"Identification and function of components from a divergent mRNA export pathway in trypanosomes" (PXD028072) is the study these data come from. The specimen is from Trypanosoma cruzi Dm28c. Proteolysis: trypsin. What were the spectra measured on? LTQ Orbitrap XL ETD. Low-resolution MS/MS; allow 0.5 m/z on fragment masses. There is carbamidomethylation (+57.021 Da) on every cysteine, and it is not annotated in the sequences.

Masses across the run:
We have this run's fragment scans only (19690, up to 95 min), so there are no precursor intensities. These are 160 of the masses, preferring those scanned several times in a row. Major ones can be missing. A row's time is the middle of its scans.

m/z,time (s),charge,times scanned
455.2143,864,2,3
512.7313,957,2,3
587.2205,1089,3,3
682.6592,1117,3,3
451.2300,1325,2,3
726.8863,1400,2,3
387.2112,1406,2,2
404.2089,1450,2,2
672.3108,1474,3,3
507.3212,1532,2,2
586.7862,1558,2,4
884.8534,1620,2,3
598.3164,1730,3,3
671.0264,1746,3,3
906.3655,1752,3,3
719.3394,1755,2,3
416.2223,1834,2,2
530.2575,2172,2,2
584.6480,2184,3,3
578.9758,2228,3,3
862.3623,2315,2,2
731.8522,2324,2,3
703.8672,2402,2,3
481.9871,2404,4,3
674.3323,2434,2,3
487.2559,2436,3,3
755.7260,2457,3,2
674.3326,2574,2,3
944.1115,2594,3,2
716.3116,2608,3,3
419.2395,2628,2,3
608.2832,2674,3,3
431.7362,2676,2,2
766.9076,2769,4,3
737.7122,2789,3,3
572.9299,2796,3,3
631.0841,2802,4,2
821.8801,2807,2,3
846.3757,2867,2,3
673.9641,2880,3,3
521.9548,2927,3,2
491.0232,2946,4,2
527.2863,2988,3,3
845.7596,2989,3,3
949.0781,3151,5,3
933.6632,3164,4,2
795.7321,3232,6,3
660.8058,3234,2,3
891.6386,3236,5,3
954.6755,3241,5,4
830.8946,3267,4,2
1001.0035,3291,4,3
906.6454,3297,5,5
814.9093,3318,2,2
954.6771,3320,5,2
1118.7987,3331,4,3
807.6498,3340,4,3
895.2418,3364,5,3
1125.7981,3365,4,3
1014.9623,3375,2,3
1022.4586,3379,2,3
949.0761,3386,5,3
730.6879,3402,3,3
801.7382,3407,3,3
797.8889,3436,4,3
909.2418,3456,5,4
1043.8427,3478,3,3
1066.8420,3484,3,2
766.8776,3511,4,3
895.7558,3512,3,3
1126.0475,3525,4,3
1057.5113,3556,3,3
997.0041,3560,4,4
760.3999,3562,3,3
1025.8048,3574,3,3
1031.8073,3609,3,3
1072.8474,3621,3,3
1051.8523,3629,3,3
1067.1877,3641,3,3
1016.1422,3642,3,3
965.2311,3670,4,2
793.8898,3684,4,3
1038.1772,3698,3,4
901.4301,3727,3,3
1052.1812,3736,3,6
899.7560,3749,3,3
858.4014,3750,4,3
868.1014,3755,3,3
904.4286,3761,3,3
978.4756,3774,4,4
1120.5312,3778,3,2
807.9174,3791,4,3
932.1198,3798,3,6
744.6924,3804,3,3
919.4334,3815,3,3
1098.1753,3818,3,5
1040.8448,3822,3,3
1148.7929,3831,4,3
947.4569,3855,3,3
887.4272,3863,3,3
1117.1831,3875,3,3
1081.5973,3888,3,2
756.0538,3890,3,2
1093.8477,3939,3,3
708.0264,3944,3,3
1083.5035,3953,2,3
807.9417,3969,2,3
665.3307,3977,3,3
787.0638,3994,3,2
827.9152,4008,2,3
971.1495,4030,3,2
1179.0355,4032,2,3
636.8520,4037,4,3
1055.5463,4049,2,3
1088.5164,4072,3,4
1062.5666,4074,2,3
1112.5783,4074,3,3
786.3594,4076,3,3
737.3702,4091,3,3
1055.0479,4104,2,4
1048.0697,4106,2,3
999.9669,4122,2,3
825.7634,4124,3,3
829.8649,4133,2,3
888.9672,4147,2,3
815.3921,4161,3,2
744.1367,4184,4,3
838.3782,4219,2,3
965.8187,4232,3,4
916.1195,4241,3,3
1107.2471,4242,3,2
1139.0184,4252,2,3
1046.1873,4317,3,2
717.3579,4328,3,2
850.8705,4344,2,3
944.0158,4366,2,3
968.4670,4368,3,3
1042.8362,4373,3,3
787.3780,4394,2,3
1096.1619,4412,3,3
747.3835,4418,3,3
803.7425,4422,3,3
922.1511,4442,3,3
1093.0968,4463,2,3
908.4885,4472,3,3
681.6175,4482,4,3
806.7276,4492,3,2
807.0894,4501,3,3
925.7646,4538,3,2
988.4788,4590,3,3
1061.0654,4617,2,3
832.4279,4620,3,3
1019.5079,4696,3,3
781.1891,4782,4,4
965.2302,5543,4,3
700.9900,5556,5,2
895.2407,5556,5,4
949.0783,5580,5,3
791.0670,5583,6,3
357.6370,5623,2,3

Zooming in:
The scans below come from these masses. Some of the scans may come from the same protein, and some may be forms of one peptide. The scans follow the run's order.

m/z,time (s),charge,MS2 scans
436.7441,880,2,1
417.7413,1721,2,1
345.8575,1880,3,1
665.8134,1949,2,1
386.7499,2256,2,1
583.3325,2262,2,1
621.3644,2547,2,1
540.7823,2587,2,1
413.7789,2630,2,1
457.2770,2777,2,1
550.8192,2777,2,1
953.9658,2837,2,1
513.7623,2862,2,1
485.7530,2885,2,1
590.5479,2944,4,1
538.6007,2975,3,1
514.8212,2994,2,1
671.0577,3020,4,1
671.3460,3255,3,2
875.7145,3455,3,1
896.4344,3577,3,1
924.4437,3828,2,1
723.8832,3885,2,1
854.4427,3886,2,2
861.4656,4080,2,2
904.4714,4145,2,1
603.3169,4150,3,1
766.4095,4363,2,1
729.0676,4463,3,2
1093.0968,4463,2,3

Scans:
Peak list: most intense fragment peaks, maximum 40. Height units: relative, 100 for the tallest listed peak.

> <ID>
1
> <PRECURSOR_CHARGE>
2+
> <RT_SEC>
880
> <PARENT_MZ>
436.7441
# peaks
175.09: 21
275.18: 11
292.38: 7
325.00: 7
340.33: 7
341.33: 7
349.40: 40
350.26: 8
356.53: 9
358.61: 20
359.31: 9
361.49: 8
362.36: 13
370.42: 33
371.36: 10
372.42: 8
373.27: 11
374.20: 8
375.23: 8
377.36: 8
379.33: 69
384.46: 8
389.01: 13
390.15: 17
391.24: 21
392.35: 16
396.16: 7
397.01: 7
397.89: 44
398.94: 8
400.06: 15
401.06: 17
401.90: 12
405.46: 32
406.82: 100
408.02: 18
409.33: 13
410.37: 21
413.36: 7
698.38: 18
Annotation: 175.09 (y1); 370.42 (b3); 292.38 (b6(2+)); 698.38 (b7); 409.33 (b4-H2O); 371.36 (b3+i)
Call: RRGGVGDR - speculative

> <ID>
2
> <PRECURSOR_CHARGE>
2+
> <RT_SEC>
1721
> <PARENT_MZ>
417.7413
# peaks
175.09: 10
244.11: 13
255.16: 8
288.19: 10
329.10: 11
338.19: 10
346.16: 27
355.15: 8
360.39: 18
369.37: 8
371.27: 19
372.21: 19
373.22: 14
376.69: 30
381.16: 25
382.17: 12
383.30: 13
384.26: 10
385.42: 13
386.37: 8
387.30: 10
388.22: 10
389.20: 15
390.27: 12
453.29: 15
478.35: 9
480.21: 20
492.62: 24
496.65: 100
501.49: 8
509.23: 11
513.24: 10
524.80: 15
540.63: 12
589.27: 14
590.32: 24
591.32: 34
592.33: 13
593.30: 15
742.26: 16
Annotation: none
Call: not identified

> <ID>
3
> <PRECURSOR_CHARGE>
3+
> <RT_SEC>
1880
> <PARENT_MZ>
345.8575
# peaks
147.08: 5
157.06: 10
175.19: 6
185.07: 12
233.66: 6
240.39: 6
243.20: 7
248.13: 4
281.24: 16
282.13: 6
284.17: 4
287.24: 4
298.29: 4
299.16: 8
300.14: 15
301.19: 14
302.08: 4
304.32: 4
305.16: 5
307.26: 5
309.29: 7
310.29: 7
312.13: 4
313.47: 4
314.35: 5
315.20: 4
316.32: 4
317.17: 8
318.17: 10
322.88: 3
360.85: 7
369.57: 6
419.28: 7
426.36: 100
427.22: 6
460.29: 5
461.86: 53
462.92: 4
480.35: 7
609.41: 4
Annotation: 175.19 (y1); 480.35 (y4); 609.41 (y5); 305.16 (y5(2+)); 426.36 (y7(2+)); 461.86 (y8(2+)); 185.07 (b2); 298.29 (b3); 318.17 (b6-H2O(2+)); 157.06 (a2 or y1-H2O)
Call: IALEEPHAR - firm

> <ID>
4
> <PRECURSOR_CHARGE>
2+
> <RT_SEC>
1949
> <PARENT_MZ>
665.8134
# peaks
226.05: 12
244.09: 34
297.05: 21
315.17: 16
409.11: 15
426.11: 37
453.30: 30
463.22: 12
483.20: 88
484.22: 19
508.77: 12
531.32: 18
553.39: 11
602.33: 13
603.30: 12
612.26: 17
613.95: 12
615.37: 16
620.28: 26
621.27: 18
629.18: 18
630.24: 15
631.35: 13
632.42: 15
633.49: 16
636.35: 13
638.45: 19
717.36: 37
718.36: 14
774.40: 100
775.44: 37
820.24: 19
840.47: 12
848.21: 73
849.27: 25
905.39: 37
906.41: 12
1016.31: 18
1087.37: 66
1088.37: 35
Annotation: 244.09 (y2); 315.17 (y3); 483.20 (y5); 620.28 (y6); 717.36 (y7); 774.40 (y8); 905.39 (y9); 453.30 (y9(2+)); 553.39 (y11(2+)); 226.05 (b2); 297.05 (b3); 426.11 (b4); 848.21 (b8); 1016.31 (b10); 1087.37 (b11); 409.11 (b4-NH3); 820.24 (a8); 508.77 (b10(2+) or y10-H2O(2+)); 484.22 (y5+i); 718.36 (y7+i); 775.44 (y8+i); 849.27 (b8+i); 906.41 (y9+i); 1088.37 (b11+i)
Call: [Gln->pyro-Glu]-QNAEMGPHPAAPK - firm

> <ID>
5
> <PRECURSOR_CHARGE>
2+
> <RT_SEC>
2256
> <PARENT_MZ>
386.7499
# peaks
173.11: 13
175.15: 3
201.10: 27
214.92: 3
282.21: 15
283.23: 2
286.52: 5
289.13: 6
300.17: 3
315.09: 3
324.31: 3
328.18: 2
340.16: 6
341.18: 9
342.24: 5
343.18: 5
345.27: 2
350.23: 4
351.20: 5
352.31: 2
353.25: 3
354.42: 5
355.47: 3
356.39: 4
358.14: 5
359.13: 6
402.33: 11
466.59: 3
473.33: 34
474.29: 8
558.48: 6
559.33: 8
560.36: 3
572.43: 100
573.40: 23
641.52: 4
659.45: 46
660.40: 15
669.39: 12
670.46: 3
Annotation: 289.13 (y3); 402.33 (y4); 473.33 (y5); 572.43 (y6); 659.45 (y7); 201.10 (b2); 300.17 (b3); 641.52 (y7-H2O); 282.21 (b3-H2O); 353.25 (b4-H2O); 173.11 (a2); 474.29 (y5+i); 573.40 (y6+i); 660.40 (y7+i)
Call: ISVALAAK - firm

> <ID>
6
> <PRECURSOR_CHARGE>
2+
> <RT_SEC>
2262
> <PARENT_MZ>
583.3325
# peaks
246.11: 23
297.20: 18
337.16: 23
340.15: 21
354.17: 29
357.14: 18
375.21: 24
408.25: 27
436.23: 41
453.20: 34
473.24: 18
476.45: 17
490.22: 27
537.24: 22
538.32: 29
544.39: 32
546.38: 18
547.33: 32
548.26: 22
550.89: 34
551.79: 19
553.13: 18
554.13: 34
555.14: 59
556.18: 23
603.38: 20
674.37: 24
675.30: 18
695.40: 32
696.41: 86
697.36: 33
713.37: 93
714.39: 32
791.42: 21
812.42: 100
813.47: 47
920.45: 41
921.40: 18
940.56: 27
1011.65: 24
Annotation: 246.11 (y2); 375.21 (y3); 713.37 (y6); 812.42 (y7); 940.56 (y8); 1011.65 (y9); 555.14 (y10(2+)); 354.17 (b4); 453.20 (b5); 791.42 (b8); 920.45 (b9); 337.16 (b4-NH3); 436.23 (b5-NH3); 357.14 (y3-H2O or y6(2+)); 714.39 (y6+i); 813.47 (y7+i); 921.40 (b9+i)
Call: GPAQVQPIEVK - firm

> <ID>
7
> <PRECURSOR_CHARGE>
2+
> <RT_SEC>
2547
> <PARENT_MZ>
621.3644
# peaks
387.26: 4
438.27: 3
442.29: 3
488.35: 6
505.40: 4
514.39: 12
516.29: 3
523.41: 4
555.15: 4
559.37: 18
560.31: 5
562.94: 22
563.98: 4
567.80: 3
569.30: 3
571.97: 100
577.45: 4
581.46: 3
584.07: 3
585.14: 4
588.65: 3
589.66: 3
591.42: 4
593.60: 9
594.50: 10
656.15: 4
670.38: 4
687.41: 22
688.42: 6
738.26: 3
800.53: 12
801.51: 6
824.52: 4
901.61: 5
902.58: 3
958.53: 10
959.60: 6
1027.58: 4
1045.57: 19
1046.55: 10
Annotation: 387.26 (y3); 488.35 (y4); 559.37 (y5); 687.41 (y6); 800.53 (y7); 901.61 (y8); 958.53 (y9); 1045.57 (y10); 523.41 (y10(2+)); 571.97 (y11(2+)); 442.29 (b5); 670.38 (y6-NH3); 1027.58 (y10-H2O); 514.39 (y10-H2O(2+)); 562.94 (y11-H2O(2+)); 560.31 (y5+i); 688.42 (y6+i); 801.51 (y7+i); 902.58 (y8+i); 959.60 (y9+i); 1046.55 (y10+i)
Call: VPSGTLQATVIR - firm

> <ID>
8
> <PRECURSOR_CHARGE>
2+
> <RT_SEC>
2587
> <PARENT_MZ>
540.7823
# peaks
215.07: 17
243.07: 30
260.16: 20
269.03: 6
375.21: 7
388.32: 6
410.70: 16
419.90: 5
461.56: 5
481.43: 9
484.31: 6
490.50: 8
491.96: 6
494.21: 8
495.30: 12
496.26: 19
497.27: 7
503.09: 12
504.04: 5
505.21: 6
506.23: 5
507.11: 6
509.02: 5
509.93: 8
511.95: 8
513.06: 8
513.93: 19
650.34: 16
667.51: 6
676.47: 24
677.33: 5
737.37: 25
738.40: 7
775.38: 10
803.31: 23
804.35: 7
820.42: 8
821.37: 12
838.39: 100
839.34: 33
Annotation: 260.16 (y2); 375.21 (y3); 650.34 (y5); 737.37 (y6); 838.39 (y7); 419.90 (y7(2+)); 484.31 (y8(2+)); 243.07 (b2); 821.37 (b7); 820.42 (y7-H2O); 410.70 (y7-H2O(2+)); 803.31 (b7-H2O); 215.07 (a2); 738.40 (y6+i); 839.34 (y7+i)
Call: LETSFQDLK - firm

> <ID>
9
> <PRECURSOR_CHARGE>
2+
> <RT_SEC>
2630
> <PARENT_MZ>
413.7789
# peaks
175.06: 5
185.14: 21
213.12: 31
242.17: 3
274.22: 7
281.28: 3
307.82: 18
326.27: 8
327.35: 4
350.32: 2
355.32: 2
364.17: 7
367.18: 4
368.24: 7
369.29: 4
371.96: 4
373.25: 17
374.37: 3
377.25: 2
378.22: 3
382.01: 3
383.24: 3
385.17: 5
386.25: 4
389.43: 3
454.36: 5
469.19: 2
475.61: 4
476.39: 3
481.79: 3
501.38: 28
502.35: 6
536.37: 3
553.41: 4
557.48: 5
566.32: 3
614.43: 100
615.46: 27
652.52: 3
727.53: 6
Annotation: 175.06 (y1); 274.22 (y2); 373.25 (y3); 501.38 (y4); 614.43 (y5); 307.82 (y5(2+)); 727.53 (y6); 213.12 (b2); 326.27 (b3); 454.36 (b4); 553.41 (b5); 652.52 (b6); 355.32 (y3-H2O); 536.37 (b5-NH3); 185.14 (a2); 374.37 (y3+i); 502.35 (y4+i); 615.46 (y5+i)
Call: VLLQVVR - firm

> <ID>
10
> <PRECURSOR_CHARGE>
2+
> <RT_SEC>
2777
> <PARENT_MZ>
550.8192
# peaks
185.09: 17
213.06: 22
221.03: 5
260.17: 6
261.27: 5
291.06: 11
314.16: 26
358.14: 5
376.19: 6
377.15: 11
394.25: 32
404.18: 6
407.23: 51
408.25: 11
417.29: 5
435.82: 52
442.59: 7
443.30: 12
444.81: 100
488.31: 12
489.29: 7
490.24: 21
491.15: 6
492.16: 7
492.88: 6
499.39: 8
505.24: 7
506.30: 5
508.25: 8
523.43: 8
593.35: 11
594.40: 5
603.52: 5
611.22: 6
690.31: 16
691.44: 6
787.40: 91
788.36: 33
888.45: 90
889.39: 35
Annotation: 377.15 (y3); 490.24 (y4); 690.31 (y6); 787.40 (y7); 394.25 (y7(2+)); 888.45 (y8); 444.81 (y8(2+)); 213.06 (b2); 314.16 (b3); 611.22 (b6); 435.82 (y8-H2O(2+)); 593.35 (b6-H2O); 185.09 (a2); 491.15 (y4+i); 594.40 (b6-H2O+i); 691.44 (y6+i); 788.36 (y7+i); 889.39 (y8+i)
Call: VITPSIISDR - firm

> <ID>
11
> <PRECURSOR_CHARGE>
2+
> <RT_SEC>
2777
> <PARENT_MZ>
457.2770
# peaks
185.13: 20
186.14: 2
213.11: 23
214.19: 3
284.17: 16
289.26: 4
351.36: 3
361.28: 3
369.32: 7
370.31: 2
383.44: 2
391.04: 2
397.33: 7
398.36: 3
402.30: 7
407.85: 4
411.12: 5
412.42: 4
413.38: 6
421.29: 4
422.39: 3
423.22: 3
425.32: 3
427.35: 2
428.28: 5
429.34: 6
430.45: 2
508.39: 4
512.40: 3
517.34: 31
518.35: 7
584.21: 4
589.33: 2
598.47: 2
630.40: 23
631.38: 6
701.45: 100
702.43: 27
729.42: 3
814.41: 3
Annotation: 289.26 (y2); 402.30 (y3); 517.34 (y4); 630.40 (y5); 701.45 (y6); 407.85 (y7(2+)); 213.11 (b2); 284.17 (b3); 397.33 (b4); 512.40 (b5); 185.13 (a2); 369.32 (a4); 518.35 (y4+i); 631.38 (y5+i); 702.43 (y6+i)
Call: VLAIDLNR - firm

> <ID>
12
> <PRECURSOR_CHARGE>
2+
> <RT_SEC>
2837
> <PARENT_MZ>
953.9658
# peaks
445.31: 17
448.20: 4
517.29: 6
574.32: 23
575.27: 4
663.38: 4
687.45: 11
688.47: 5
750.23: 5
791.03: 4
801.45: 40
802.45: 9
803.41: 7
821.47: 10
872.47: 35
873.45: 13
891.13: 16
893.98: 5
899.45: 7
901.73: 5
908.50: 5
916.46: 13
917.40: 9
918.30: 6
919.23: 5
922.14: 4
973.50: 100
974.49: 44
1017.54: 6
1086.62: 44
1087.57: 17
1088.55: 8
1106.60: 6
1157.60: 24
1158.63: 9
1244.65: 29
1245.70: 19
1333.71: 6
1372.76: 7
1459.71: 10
Annotation: 445.31 (y4); 574.32 (y5); 687.45 (y6); 801.45 (y7); 872.47 (y8); 973.50 (y9); 1086.62 (y10); 1157.60 (y11); 1244.65 (y12); 1372.76 (y13); 1459.71 (y14); 448.20 (b5); 663.38 (b7); 750.23 (b8); 821.47 (b9); 1106.60 (b12); 1333.71 (b14); 517.29 (b6-H2O); 916.46 (b10-H2O); 1017.54 (b11-H2O); 575.27 (y5+i); 688.47 (y6+i); 802.45 (y7+i); 873.45 (y8+i); 974.49 (y9+i); 1087.57 (y10+i); 1158.63 (y11+i); 1245.70 (y12+i)
Call: FAGGDSQSAITANIEAQAR - firm

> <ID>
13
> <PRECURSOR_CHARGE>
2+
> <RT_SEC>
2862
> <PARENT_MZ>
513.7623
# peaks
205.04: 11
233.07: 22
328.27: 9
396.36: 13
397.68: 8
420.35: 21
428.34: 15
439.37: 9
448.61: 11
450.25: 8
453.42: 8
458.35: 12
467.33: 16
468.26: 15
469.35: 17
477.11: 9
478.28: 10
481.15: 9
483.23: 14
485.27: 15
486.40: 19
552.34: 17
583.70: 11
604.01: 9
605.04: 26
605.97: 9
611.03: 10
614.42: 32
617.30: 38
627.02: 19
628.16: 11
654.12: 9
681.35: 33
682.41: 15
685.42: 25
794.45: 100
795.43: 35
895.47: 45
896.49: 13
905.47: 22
Annotation: 552.34 (y4); 681.35 (y5); 794.45 (y6); 397.68 (y6(2+)); 895.47 (y7); 233.07 (b2); 328.27 (b3-H2O); 205.04 (a2); 682.41 (y5+i); 795.43 (y6+i); 896.49 (y7+i)
Call: MTLEEIYK - firm

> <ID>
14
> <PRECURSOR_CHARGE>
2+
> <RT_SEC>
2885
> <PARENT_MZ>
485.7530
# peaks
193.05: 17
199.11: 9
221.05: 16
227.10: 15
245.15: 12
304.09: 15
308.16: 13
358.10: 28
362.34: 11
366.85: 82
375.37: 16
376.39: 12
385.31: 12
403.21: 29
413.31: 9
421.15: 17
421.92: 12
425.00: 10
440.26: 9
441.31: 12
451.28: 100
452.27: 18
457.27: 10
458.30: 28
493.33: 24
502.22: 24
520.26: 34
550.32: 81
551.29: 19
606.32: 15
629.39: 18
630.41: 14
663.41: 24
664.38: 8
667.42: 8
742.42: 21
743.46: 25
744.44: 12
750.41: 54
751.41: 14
Annotation: 304.09 (y2); 451.28 (y3); 550.32 (y4); 663.41 (y5); 750.41 (y6); 457.27 (y7(2+)); 221.05 (b2); 308.16 (b3); 421.15 (b4); 520.26 (b5); 667.42 (b6); 366.85 (y6-H2O(2+)); 403.21 (b4-H2O); 502.22 (b5-H2O); 193.05 (a2); 452.27 (y3+i); 551.29 (y4+i); 664.38 (y5+i); 751.41 (y6+i)
Call: GYSLVFER - firm

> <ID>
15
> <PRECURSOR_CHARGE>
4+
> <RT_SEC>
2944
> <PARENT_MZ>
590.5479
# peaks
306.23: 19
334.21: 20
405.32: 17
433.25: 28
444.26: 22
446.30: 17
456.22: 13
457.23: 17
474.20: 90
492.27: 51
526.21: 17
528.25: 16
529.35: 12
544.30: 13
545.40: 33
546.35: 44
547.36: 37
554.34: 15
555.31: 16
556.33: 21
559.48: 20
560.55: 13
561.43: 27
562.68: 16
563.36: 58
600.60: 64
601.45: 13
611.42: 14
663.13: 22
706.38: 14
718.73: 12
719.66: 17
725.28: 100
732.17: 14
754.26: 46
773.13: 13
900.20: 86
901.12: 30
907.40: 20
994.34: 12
Annotation: 611.42 (y5); 306.23 (y5(2+)); 900.20 (y17(2+)); 600.60 (y17(3+)); 994.34 (y19(2+)); 663.13 (y19(3+)); 725.28 (y21(3+)); 754.26 (y22(3+)); 561.43 (b6)
Call: VSGEGMPSADGGRGDLYVITHLK - fair

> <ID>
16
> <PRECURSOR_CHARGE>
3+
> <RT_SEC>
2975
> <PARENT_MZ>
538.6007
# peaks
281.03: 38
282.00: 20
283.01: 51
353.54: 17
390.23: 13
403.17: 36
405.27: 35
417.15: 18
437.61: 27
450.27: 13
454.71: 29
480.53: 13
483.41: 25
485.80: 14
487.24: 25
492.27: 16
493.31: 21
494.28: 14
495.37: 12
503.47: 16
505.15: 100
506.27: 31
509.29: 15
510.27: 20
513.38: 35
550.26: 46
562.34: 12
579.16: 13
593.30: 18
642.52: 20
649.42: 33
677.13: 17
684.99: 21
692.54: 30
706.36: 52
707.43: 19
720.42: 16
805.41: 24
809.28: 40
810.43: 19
Annotation: 390.23 (y3); 550.26 (y4); 649.42 (y5); 809.28 (y6); 405.27 (y6(2+)); 454.71 (y7(2+)); 593.30 (b6); 706.36 (b7); 805.41 (b8); 403.17 (b8(2+)); 483.41 (b9(2+)); 677.13 (b12(2+)); 720.42 (b13(2+)); 707.43 (b7+i); 810.43 (y6+i)
Call: HVDLAGLVCVCQSR - firm

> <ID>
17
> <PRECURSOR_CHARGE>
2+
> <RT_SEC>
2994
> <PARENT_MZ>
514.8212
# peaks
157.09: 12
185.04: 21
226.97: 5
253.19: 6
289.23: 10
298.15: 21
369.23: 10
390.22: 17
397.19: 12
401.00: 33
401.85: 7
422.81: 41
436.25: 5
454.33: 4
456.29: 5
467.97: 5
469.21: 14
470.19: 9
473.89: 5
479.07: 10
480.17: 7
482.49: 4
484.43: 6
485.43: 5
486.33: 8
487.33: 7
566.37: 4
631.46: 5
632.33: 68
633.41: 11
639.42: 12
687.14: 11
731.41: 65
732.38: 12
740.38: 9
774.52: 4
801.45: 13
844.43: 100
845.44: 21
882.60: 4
Annotation: 289.23 (y3); 390.22 (y4); 632.33 (y6); 731.41 (y7); 844.43 (y8); 422.81 (y8(2+)); 185.04 (b2); 298.15 (b3); 397.19 (b4); 639.42 (b6); 740.38 (b7); 882.60 (b9); 486.33 (y5-NH3); 157.09 (a2); 369.23 (a4); 633.41 (y6+i); 732.38 (y7+i); 845.44 (y8+i)
Call: AILVELTAAK - firm

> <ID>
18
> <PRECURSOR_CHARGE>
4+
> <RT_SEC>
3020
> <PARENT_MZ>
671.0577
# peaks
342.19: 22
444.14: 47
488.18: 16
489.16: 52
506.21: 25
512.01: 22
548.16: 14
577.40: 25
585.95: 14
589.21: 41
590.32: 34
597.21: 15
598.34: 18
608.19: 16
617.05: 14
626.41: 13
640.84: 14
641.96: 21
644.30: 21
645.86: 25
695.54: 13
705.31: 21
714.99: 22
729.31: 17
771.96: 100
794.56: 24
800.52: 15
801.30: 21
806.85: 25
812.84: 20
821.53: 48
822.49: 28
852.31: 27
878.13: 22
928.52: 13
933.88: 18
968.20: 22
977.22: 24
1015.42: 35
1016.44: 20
Annotation: 597.21 (y4); 577.40 (y9(2+)); 714.99 (y11(2+)); 771.96 (y12(2+)); 821.53 (y13(2+)); 548.16 (y13(3+)); 878.13 (y14(2+)); 585.95 (y14(3+)); 928.52 (y15(2+)); 977.22 (y16(2+)); 598.34 (b5); 729.31 (b6)
Call: YTSDMMPTLVNQFNTPEDEHRR - good

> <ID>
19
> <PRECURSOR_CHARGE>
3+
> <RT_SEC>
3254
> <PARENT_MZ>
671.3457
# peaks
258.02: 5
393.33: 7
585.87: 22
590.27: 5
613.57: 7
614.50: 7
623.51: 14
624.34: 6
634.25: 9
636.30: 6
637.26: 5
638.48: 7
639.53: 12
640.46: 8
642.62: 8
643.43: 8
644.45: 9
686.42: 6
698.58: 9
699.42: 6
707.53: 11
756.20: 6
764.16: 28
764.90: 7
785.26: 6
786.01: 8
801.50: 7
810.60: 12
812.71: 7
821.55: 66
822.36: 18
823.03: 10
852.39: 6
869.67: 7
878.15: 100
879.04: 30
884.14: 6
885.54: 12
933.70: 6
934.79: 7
Annotation: 393.33 (y3); 707.53 (y11(2+)); 764.16 (y12(2+)); 821.55 (y13(2+)); 878.15 (y14(2+)); 585.87 (y14(3+)); 934.79 (y15(2+)); 623.51 (y15(3+)); 642.62 (y16(3+)); 258.02 (b3); 810.60 (b14(2+)); 884.14 (b15(2+)); 933.70 (b16(2+)); 634.25 (y10-H2O(2+)); 698.58 (y11-H2O(2+))
Call: SGILDLQEQHHFVDFVK - firm

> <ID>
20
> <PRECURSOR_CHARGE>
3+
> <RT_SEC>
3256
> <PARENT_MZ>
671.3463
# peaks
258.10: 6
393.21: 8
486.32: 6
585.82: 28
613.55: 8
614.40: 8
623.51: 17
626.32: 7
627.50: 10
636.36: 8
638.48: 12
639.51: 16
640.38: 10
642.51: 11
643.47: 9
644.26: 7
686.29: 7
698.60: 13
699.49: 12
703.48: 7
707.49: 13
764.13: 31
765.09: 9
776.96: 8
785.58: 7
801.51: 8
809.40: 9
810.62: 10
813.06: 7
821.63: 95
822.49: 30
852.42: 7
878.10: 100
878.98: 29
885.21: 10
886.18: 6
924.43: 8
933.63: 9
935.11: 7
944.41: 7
The same precursor as scan 19 and at about the same time. Recurring here: scan 19's y3, y11(2+), y12(2+), y13(2+), y14(2+), y14(3+), y15(3+) and y16(3+).
Annotation: 393.21 (y3); 707.49 (y11(2+)); 764.13 (y12(2+)); 821.63 (y13(2+)); 878.10 (y14(2+)); 585.82 (y14(3+)); 623.51 (y15(3+)); 642.51 (y16(3+)); 258.10 (b3); 486.32 (b5); 703.48 (b12(2+)); 810.62 (b14(2+)); 933.63 (b16(2+)); 801.51 (b14-H2O(2+)); 924.43 (b16-H2O(2+))
Call: SGILDLQEQHHFVDFVK - firm

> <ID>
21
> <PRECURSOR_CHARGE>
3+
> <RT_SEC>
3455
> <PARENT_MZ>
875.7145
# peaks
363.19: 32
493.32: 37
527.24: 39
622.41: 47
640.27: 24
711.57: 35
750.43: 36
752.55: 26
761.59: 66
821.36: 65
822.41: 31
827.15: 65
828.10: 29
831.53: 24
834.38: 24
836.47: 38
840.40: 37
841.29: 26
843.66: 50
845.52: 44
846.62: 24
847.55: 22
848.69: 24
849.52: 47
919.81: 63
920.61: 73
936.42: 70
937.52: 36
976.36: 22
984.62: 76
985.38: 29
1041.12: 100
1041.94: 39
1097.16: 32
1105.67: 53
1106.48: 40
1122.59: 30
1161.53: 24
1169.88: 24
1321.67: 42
Annotation: 493.32 (y5); 622.41 (y6); 750.43 (y7); 821.36 (y8); 936.42 (y9); 1122.59 (y10); 761.59 (y13(2+)); 827.15 (y14(2+)); 919.81 (y16(2+)); 984.62 (y17(2+)); 1041.12 (y18(2+)); 1105.67 (y19(2+)); 1169.88 (y20(2+)); 845.52 (b14(2+)); 527.24 (b5-H2O); 640.27 (b6-H2O); 752.55 (b13(2+) or y13-H2O(2+)); 822.41 (y8+i); 937.52 (y9+i)
Call: ESAQELEDAMRDQWDAQEGGGFR - firm

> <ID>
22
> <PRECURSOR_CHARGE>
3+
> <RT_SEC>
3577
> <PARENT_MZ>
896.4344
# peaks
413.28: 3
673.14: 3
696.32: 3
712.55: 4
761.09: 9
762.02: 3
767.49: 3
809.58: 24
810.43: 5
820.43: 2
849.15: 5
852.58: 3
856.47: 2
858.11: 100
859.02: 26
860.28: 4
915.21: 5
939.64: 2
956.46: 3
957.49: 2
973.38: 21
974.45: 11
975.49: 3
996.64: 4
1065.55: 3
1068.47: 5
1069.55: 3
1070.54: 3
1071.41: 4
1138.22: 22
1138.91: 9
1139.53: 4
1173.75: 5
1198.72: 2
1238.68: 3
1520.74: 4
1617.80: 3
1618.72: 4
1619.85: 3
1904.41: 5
Annotation: 1068.47 (y9); 712.55 (y12(2+)); 1520.74 (y13); 761.09 (y13(2+)); 1617.80 (y14); 809.58 (y14(2+)); 858.11 (y15(2+)); 915.21 (y16(2+)); 996.64 (y17(2+)); 1138.22 (y20(2+)); 1173.75 (y21(2+)); 413.28 (b4); 696.32 (b7); 973.38 (b9); 1070.54 (b10); 956.46 (b9-NH3); 1139.53 (a11); 957.49 (b9-NH3+i); 974.45 (b9+i); 1069.55 (y9+i)
Call: LVEAPADYNPPPPEEPNFYELASK - good

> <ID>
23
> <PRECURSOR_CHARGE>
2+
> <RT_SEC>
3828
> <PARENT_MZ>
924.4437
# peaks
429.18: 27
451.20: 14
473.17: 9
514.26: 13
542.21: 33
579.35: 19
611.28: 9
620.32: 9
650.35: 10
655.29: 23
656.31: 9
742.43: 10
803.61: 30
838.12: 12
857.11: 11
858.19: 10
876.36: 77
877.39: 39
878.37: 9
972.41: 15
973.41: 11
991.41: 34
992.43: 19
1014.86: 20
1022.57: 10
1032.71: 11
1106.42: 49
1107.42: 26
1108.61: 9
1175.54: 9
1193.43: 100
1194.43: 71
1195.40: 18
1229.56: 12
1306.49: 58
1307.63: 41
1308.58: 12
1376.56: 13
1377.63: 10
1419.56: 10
Annotation: 451.20 (y3); 579.35 (y4); 650.35 (y5); 876.36 (y7); 991.41 (y8); 1106.42 (y9); 1193.43 (y10); 1306.49 (y11); 1419.56 (y12); 803.61 (y13(2+)); 429.18 (b3); 542.21 (b4); 655.29 (b5); 742.43 (b6); 972.41 (b8); 1175.54 (y10-H2O); 514.26 (a4); 656.31 (b5+i); 877.39 (y7+i); 992.43 (y8+i); 1107.42 (y9+i); 1194.43 (y10+i); 1307.63 (y11+i)
Call: IEWILSDDPEAQEFR - firm

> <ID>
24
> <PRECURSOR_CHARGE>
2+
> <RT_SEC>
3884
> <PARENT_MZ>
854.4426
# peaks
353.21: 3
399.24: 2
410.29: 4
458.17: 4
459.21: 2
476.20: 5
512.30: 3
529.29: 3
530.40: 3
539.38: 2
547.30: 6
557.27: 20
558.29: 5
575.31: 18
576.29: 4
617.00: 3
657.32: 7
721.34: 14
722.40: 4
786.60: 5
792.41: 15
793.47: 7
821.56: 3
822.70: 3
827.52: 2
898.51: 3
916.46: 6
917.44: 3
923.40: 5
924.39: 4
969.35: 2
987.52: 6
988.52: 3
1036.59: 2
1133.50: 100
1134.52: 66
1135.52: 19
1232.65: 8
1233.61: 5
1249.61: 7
Annotation: 721.34 (y6); 792.41 (y7); 923.40 (y8); 1036.59 (y9); 1133.50 (y10); 1232.65 (y11); 617.00 (y11(2+)); 476.20 (b5); 575.31 (b6); 916.46 (b9); 987.52 (b10); 458.17 (b5-H2O); 557.27 (b6-H2O); 898.51 (b9-H2O); 547.30 (a6); 558.29 (b6-H2O+i); 576.29 (b6+i); 722.40 (y6+i); 793.47 (y7+i); 917.44 (b9+i); 924.39 (y8+i); 988.52 (b10+i); 1134.52 (y10+i); 1233.61 (y11+i)
Call: AFGSLVPLMAPYDAQK - good

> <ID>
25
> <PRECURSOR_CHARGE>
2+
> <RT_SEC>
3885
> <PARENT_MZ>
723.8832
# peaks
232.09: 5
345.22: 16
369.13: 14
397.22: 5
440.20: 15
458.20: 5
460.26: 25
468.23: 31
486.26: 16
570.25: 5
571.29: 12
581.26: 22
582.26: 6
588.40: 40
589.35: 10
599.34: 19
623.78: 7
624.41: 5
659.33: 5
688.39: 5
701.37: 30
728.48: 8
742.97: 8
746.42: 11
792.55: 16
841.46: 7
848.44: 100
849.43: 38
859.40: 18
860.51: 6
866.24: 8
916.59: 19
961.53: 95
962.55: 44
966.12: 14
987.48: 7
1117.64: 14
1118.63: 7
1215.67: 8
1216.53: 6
Annotation: 232.09 (y2); 345.22 (y3); 460.26 (y4); 588.40 (y5); 701.37 (y6); 848.44 (y7); 961.53 (y8); 1117.64 (y10); 623.78 (y11(2+)); 659.33 (y12(2+)); 486.26 (b5); 599.34 (b6); 746.42 (b7); 859.40 (b8); 987.48 (b9); 1215.67 (b11); 570.25 (y5-H2O); 369.13 (b4-H2O); 468.23 (b5-H2O); 581.26 (b6-H2O); 728.48 (b7-H2O); 841.46 (b8-H2O); 458.20 (a5); 571.29 (y5-NH3 or a6); 582.26 (b6-H2O+i); 589.35 (y5+i); 849.43 (y7+i); 860.51 (b8+i); 962.55 (y8+i); 1118.63 (y10+i); 1216.53 (b11+i)
Call: EAEGVLFLQDLGR - firm

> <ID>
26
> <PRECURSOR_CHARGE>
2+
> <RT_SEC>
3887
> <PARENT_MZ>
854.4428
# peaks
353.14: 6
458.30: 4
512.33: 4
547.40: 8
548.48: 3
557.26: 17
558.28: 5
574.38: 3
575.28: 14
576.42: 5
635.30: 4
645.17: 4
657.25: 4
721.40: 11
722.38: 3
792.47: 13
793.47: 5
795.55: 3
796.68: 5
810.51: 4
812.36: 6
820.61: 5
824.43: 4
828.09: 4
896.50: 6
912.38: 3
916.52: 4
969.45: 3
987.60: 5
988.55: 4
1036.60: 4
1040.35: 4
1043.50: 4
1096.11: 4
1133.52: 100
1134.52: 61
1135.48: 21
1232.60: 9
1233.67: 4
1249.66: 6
The same precursor as scan 24 and at about the same time. The peaks in common include that scan's b6, b9, b10, y6, y7, y9, y10 and y11.
Annotation: 721.40 (y6); 792.47 (y7); 1036.60 (y9); 1133.52 (y10); 1232.60 (y11); 575.28 (b6); 916.52 (b9); 987.60 (b10); 458.30 (b5-H2O); 557.26 (b6-H2O); 969.45 (b10-H2O); 547.40 (a6); 558.28 (b6-H2O+i); 576.42 (b6+i); 722.38 (y6+i); 793.47 (y7+i); 1134.52 (y10+i); 1233.67 (y11+i)
Call: AFGSLVPLMAPYDAQK - good

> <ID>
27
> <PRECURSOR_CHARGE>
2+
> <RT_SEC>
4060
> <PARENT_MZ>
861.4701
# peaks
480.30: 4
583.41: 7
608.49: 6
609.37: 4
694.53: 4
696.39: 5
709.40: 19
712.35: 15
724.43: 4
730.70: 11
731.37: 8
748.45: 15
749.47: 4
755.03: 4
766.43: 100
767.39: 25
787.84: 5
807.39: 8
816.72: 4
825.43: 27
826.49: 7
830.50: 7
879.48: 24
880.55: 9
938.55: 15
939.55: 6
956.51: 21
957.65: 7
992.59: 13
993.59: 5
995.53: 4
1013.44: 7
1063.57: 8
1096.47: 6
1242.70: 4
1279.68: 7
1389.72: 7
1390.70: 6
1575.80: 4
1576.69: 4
Annotation: 480.30 (y4); 608.49 (y5); 709.40 (y6); 766.43 (y7); 879.48 (y8); 992.59 (y9); 1063.57 (y10); 1279.68 (y12); 956.51 (b9); 1013.44 (b10); 1242.70 (b12); 1389.72 (b13); 1575.80 (b15); 748.45 (y7-H2O); 731.37 (y14-H2O(2+)); 712.35 (b7-H2O); 825.43 (b8-H2O); 938.55 (b9-H2O); 995.53 (b10-H2O); 1096.47 (b11-H2O); 767.39 (y7+i); 826.49 (b8-H2O+i); 880.55 (y8+i); 939.55 (b9-H2O+i); 957.65 (b9+i); 993.59 (y9+i); 1390.70 (b13+i); 1576.69 (b15+i)
Call: EISLSEALLGTQFSVK - firm

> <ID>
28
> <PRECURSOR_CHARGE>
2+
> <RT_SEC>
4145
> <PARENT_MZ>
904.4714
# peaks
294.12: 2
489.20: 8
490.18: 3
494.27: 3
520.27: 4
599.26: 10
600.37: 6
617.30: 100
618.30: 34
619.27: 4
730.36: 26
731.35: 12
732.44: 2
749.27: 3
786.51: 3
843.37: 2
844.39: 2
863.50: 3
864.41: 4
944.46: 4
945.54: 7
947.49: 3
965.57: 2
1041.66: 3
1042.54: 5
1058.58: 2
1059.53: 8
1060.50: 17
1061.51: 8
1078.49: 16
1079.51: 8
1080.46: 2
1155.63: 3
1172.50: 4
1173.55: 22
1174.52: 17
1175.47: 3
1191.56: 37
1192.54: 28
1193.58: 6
Annotation: 294.12 (y2); 520.27 (y4); 617.30 (y5); 730.36 (y6); 843.37 (y7); 944.46 (y8); 1059.53 (y9); 1172.50 (y10); 749.27 (b6); 864.41 (b7); 1078.49 (b9); 1191.56 (b10); 599.26 (y5-H2O); 1041.66 (y9-H2O); 1042.54 (y9-NH3); 1155.63 (y10-NH3); 947.49 (b8-H2O); 1060.50 (b9-H2O); 1173.55 (b10-H2O); 618.30 (y5+i); 1061.51 (b9-H2O+i); 1079.51 (b9+i); 1174.52 (b10-H2O+i); 1192.54 (b10+i)
Call: LTEEYLDTILPPEFK - firm

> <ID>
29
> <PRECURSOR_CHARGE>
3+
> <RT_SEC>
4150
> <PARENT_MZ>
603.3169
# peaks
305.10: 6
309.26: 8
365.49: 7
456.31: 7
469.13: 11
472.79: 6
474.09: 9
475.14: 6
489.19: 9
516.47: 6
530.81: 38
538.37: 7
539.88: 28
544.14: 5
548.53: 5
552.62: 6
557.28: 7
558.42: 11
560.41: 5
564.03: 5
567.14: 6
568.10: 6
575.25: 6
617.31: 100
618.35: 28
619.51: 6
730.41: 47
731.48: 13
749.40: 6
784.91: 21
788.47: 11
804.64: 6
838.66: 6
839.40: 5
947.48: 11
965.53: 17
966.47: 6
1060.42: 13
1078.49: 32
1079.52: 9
Same neutral mass as scan 28, at another charge and at about the same time. Shared peaks include that scan's b6, b9, y5 and y6.
Annotation: 617.31 (y5); 309.26 (y5(2+)); 730.41 (y6); 472.79 (y8(2+)); 749.40 (b6); 965.53 (b8); 1078.49 (b9); 539.88 (b9(2+)); 788.47 (y13-H2O(2+)); 947.48 (b8-H2O); 474.09 (b8-H2O(2+)); 1060.42 (b9-H2O); 618.35 (y5+i); 731.48 (y6+i); 966.47 (b8+i); 1079.52 (b9+i)
Call: LTEEYLDTILPPEFK - good

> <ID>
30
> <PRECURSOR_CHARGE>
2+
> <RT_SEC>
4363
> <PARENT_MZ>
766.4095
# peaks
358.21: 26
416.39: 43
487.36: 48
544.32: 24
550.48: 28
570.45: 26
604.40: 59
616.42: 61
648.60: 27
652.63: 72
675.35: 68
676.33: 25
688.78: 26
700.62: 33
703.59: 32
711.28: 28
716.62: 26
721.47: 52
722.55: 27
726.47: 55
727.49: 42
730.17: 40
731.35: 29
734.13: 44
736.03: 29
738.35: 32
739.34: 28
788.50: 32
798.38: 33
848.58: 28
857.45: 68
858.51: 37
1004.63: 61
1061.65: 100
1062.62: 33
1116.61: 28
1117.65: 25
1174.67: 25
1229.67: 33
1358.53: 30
Annotation: 416.39 (y3); 487.36 (y4); 616.42 (y5); 857.45 (y7); 1004.63 (y8); 1061.65 (y9); 1174.67 (y10); 652.63 (y11(2+)); 358.21 (b3); 675.35 (b6); 788.50 (b7); 1116.61 (b10); 1229.67 (b11); 676.33 (b6+i); 858.51 (y7+i); 1062.62 (y9+i)
Call: DIELGFIQEALQR - firm

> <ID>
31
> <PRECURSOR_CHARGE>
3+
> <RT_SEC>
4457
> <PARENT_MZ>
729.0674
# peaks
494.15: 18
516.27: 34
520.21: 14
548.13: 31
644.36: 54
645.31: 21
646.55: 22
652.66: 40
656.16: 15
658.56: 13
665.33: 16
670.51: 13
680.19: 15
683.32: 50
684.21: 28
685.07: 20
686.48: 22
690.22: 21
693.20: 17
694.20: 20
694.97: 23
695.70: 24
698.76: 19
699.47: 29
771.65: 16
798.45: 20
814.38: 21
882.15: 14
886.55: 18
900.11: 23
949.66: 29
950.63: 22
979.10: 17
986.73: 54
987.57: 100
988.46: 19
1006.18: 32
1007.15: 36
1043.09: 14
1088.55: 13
Annotation: 516.27 (y4); 644.36 (y5); 814.38 (y7); 694.20 (y13(2+)); 882.15 (y16(2+)); 699.47 (b6); 798.45 (b7); 686.48 (b13(2+)); 771.65 (b15(2+)); 949.66 (b18(2+)); 1006.18 (b19(2+)); 986.73 (y9 or y18(2+)); 645.31 (y5+i)
Call: IVPIFEVSNVTGDGIQDLIR - good

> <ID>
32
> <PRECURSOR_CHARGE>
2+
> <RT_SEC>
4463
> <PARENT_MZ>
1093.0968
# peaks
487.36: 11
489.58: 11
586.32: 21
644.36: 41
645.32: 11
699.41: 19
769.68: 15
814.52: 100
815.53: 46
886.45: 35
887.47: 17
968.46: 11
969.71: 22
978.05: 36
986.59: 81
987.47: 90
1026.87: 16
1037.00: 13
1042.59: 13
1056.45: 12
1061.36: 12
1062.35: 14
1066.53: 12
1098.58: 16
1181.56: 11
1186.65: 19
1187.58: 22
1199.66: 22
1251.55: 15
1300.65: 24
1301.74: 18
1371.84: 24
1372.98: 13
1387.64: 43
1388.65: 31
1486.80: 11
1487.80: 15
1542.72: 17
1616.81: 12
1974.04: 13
The same neutral mass as scan 31, in a different charge state and at about the same time. Shared peaks include scan 31's b6, y5 and y7.
Annotation: 644.36 (y5); 814.52 (y7); 986.59 (y9); 1186.65 (y11); 1300.65 (y12); 1387.64 (y13); 1486.80 (y14); 987.47 (y18(2+)); 1037.00 (y19(2+)); 699.41 (b6); 1098.58 (b10); 1199.66 (b11); 1371.84 (b13); 968.46 (y9-H2O); 978.05 (y18-H2O(2+)); 1181.56 (b11-H2O); 645.32 (y5+i); 815.53 (y7+i); 1301.74 (y12+i); 1372.98 (b13+i); 1388.65 (y13+i)
Call: IVPIFEVSNVTGDGIQDLIR - good

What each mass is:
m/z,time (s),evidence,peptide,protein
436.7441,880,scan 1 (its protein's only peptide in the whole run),RRGGVGDR (only a guess),"Uncharacterized protein (V5D2L6), if the peptide is right (rests on one peptide)"
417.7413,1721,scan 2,unknown,-
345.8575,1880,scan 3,IALEEPHAR,Branchpoint-bridging protein (V5B558)
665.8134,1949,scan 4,[Gln->pyro-Glu]-QNAEMGPHPAAPK,Branchpoint-bridging protein (V5B558)
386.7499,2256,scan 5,ISVALAAK,40S ribosomal protein S25 (V5BRV7)
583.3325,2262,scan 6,GPAQVQPIEVK,Putative chaperone DNAJ protein (A0A2V2W1B0)
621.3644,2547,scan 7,VPSGTLQATVIR,Tricarboxylate carrier (V5BCG0)
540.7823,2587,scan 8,LETSFQDLK,Tricarboxylate carrier (V5BCG0)
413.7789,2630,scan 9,VLLQVVR,Splicing factor 3B subunit 1 (V5BGS5)
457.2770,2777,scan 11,VLAIDLNR,Branchpoint-bridging protein (V5B558)
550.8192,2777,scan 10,VITPSIISDR,40S ribosomal protein S25 (V5BRV7)
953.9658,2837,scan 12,FAGGDSQSAITANIEAQAR,Splicing factor 3B subunit 1 (V5BGS5)
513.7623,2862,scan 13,MTLEEIYK,Putative chaperone DNAJ protein (A0A2V2W1B0)
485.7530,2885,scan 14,GYSLVFER,Guide RNA-binding protein of 21 kDa (A0A2V2VIE6)
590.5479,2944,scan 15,VSGEGMPSADGGRGDLYVITHLK (uncertain),"Putative chaperone DNAJ protein (A0A2V2W1B0), if the peptide is right"
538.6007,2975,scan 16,HVDLAGLVCVCQSR,Guide RNA-binding protein of 21 kDa (A0A2V2VIE6)
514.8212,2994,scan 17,AILVELTAAK,Splicing factor 3B subunit 1 (V5BGS5)
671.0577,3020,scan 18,YTSDMMPTLVNQFNTPEDEHRR,Splicing factor 3B subunit 1 (V5BGS5)
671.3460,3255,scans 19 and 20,SGILDLQEQHHFVDFVK,Splicing factor 3B subunit 1 (V5BGS5)
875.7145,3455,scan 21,ESAQELEDAMRDQWDAQEGGGFR,Putative chaperone DNAJ protein (A0A2V2W1B0)
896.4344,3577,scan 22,LVEAPADYNPPPPEEPNFYELASK,Splicing factor 3B subunit 1 (V5BGS5)
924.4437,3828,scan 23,IEWILSDDPEAQEFR,Branchpoint-bridging protein (V5B558)
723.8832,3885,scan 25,EAEGVLFLQDLGR,Splicing factor 3B subunit 1 (V5BGS5)
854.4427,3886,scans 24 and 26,AFGSLVPLMAPYDAQK,a variant or close relative of Splicing factor 3B subunit 1 (V5BGS5)
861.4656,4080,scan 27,EISLSEALLGTQFSVK,Putative chaperone DNAJ protein (A0A2V2W1B0)
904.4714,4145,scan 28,LTEEYLDTILPPEFK,Splicing factor 3B subunit 1 (V5BGS5)
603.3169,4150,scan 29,LTEEYLDTILPPEFK,Splicing factor 3B subunit 1 (V5BGS5)
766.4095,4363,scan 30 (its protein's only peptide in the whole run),DIELGFIQEALQR,Helicase (V5BTH4) (rests on one peptide)
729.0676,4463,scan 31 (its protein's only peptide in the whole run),IVPIFEVSNVTGDGIQDLIR,GTP-binding elongation factor Tu family (V5BF52) (rests on one peptide)
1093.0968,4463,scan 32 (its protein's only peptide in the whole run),IVPIFEVSNVTGDGIQDLIR,GTP-binding elongation factor Tu family (V5BF52) (rests on one peptide)

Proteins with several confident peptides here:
- Scans 3, 4, 11 and 23: 4 peptides of Branchpoint-bridging protein (TCDM_02938, V5B558). These scans cover residues 82-89, 140-152, 213-221 and 237-251 of its 305 residues.
- Scans 5 and 10: 2 peptides of 40S ribosomal protein S25 (TCDM_14375, V5BRV7). These scans cover residues 65-74 and 77-84 of its 110 residues.
- Scans 6, 13, 21 and 27: 4 peptides of Putative chaperone DNAJ protein (C4B63_2g795, A0A2V2W1B0). These scans cover residues 140-150, 153-160, 304-319 and 405-427 of its 448 residues. Scan 15 may belong here too.
- Scans 7 and 8: 2 peptides of Tricarboxylate carrier (TCDM_06214, V5BCG0). These scans cover residues 170-181 and 303-311 of its 327 residues.
- Scans 9, 12, 17, 18, 19, 20, 22, 24, 25, 26, 28 and 29: 9 peptides of Splicing factor 3B subunit 1 (TCDM_06414, V5BGS5) or of its close relatives.
- Scans 14 and 16: 2 peptides of Guide RNA-binding protein of 21 kDa (C4B63_19g26, A0A2V2VIE6). These scans cover residues 90-103 and 113-120 of its 207 residues.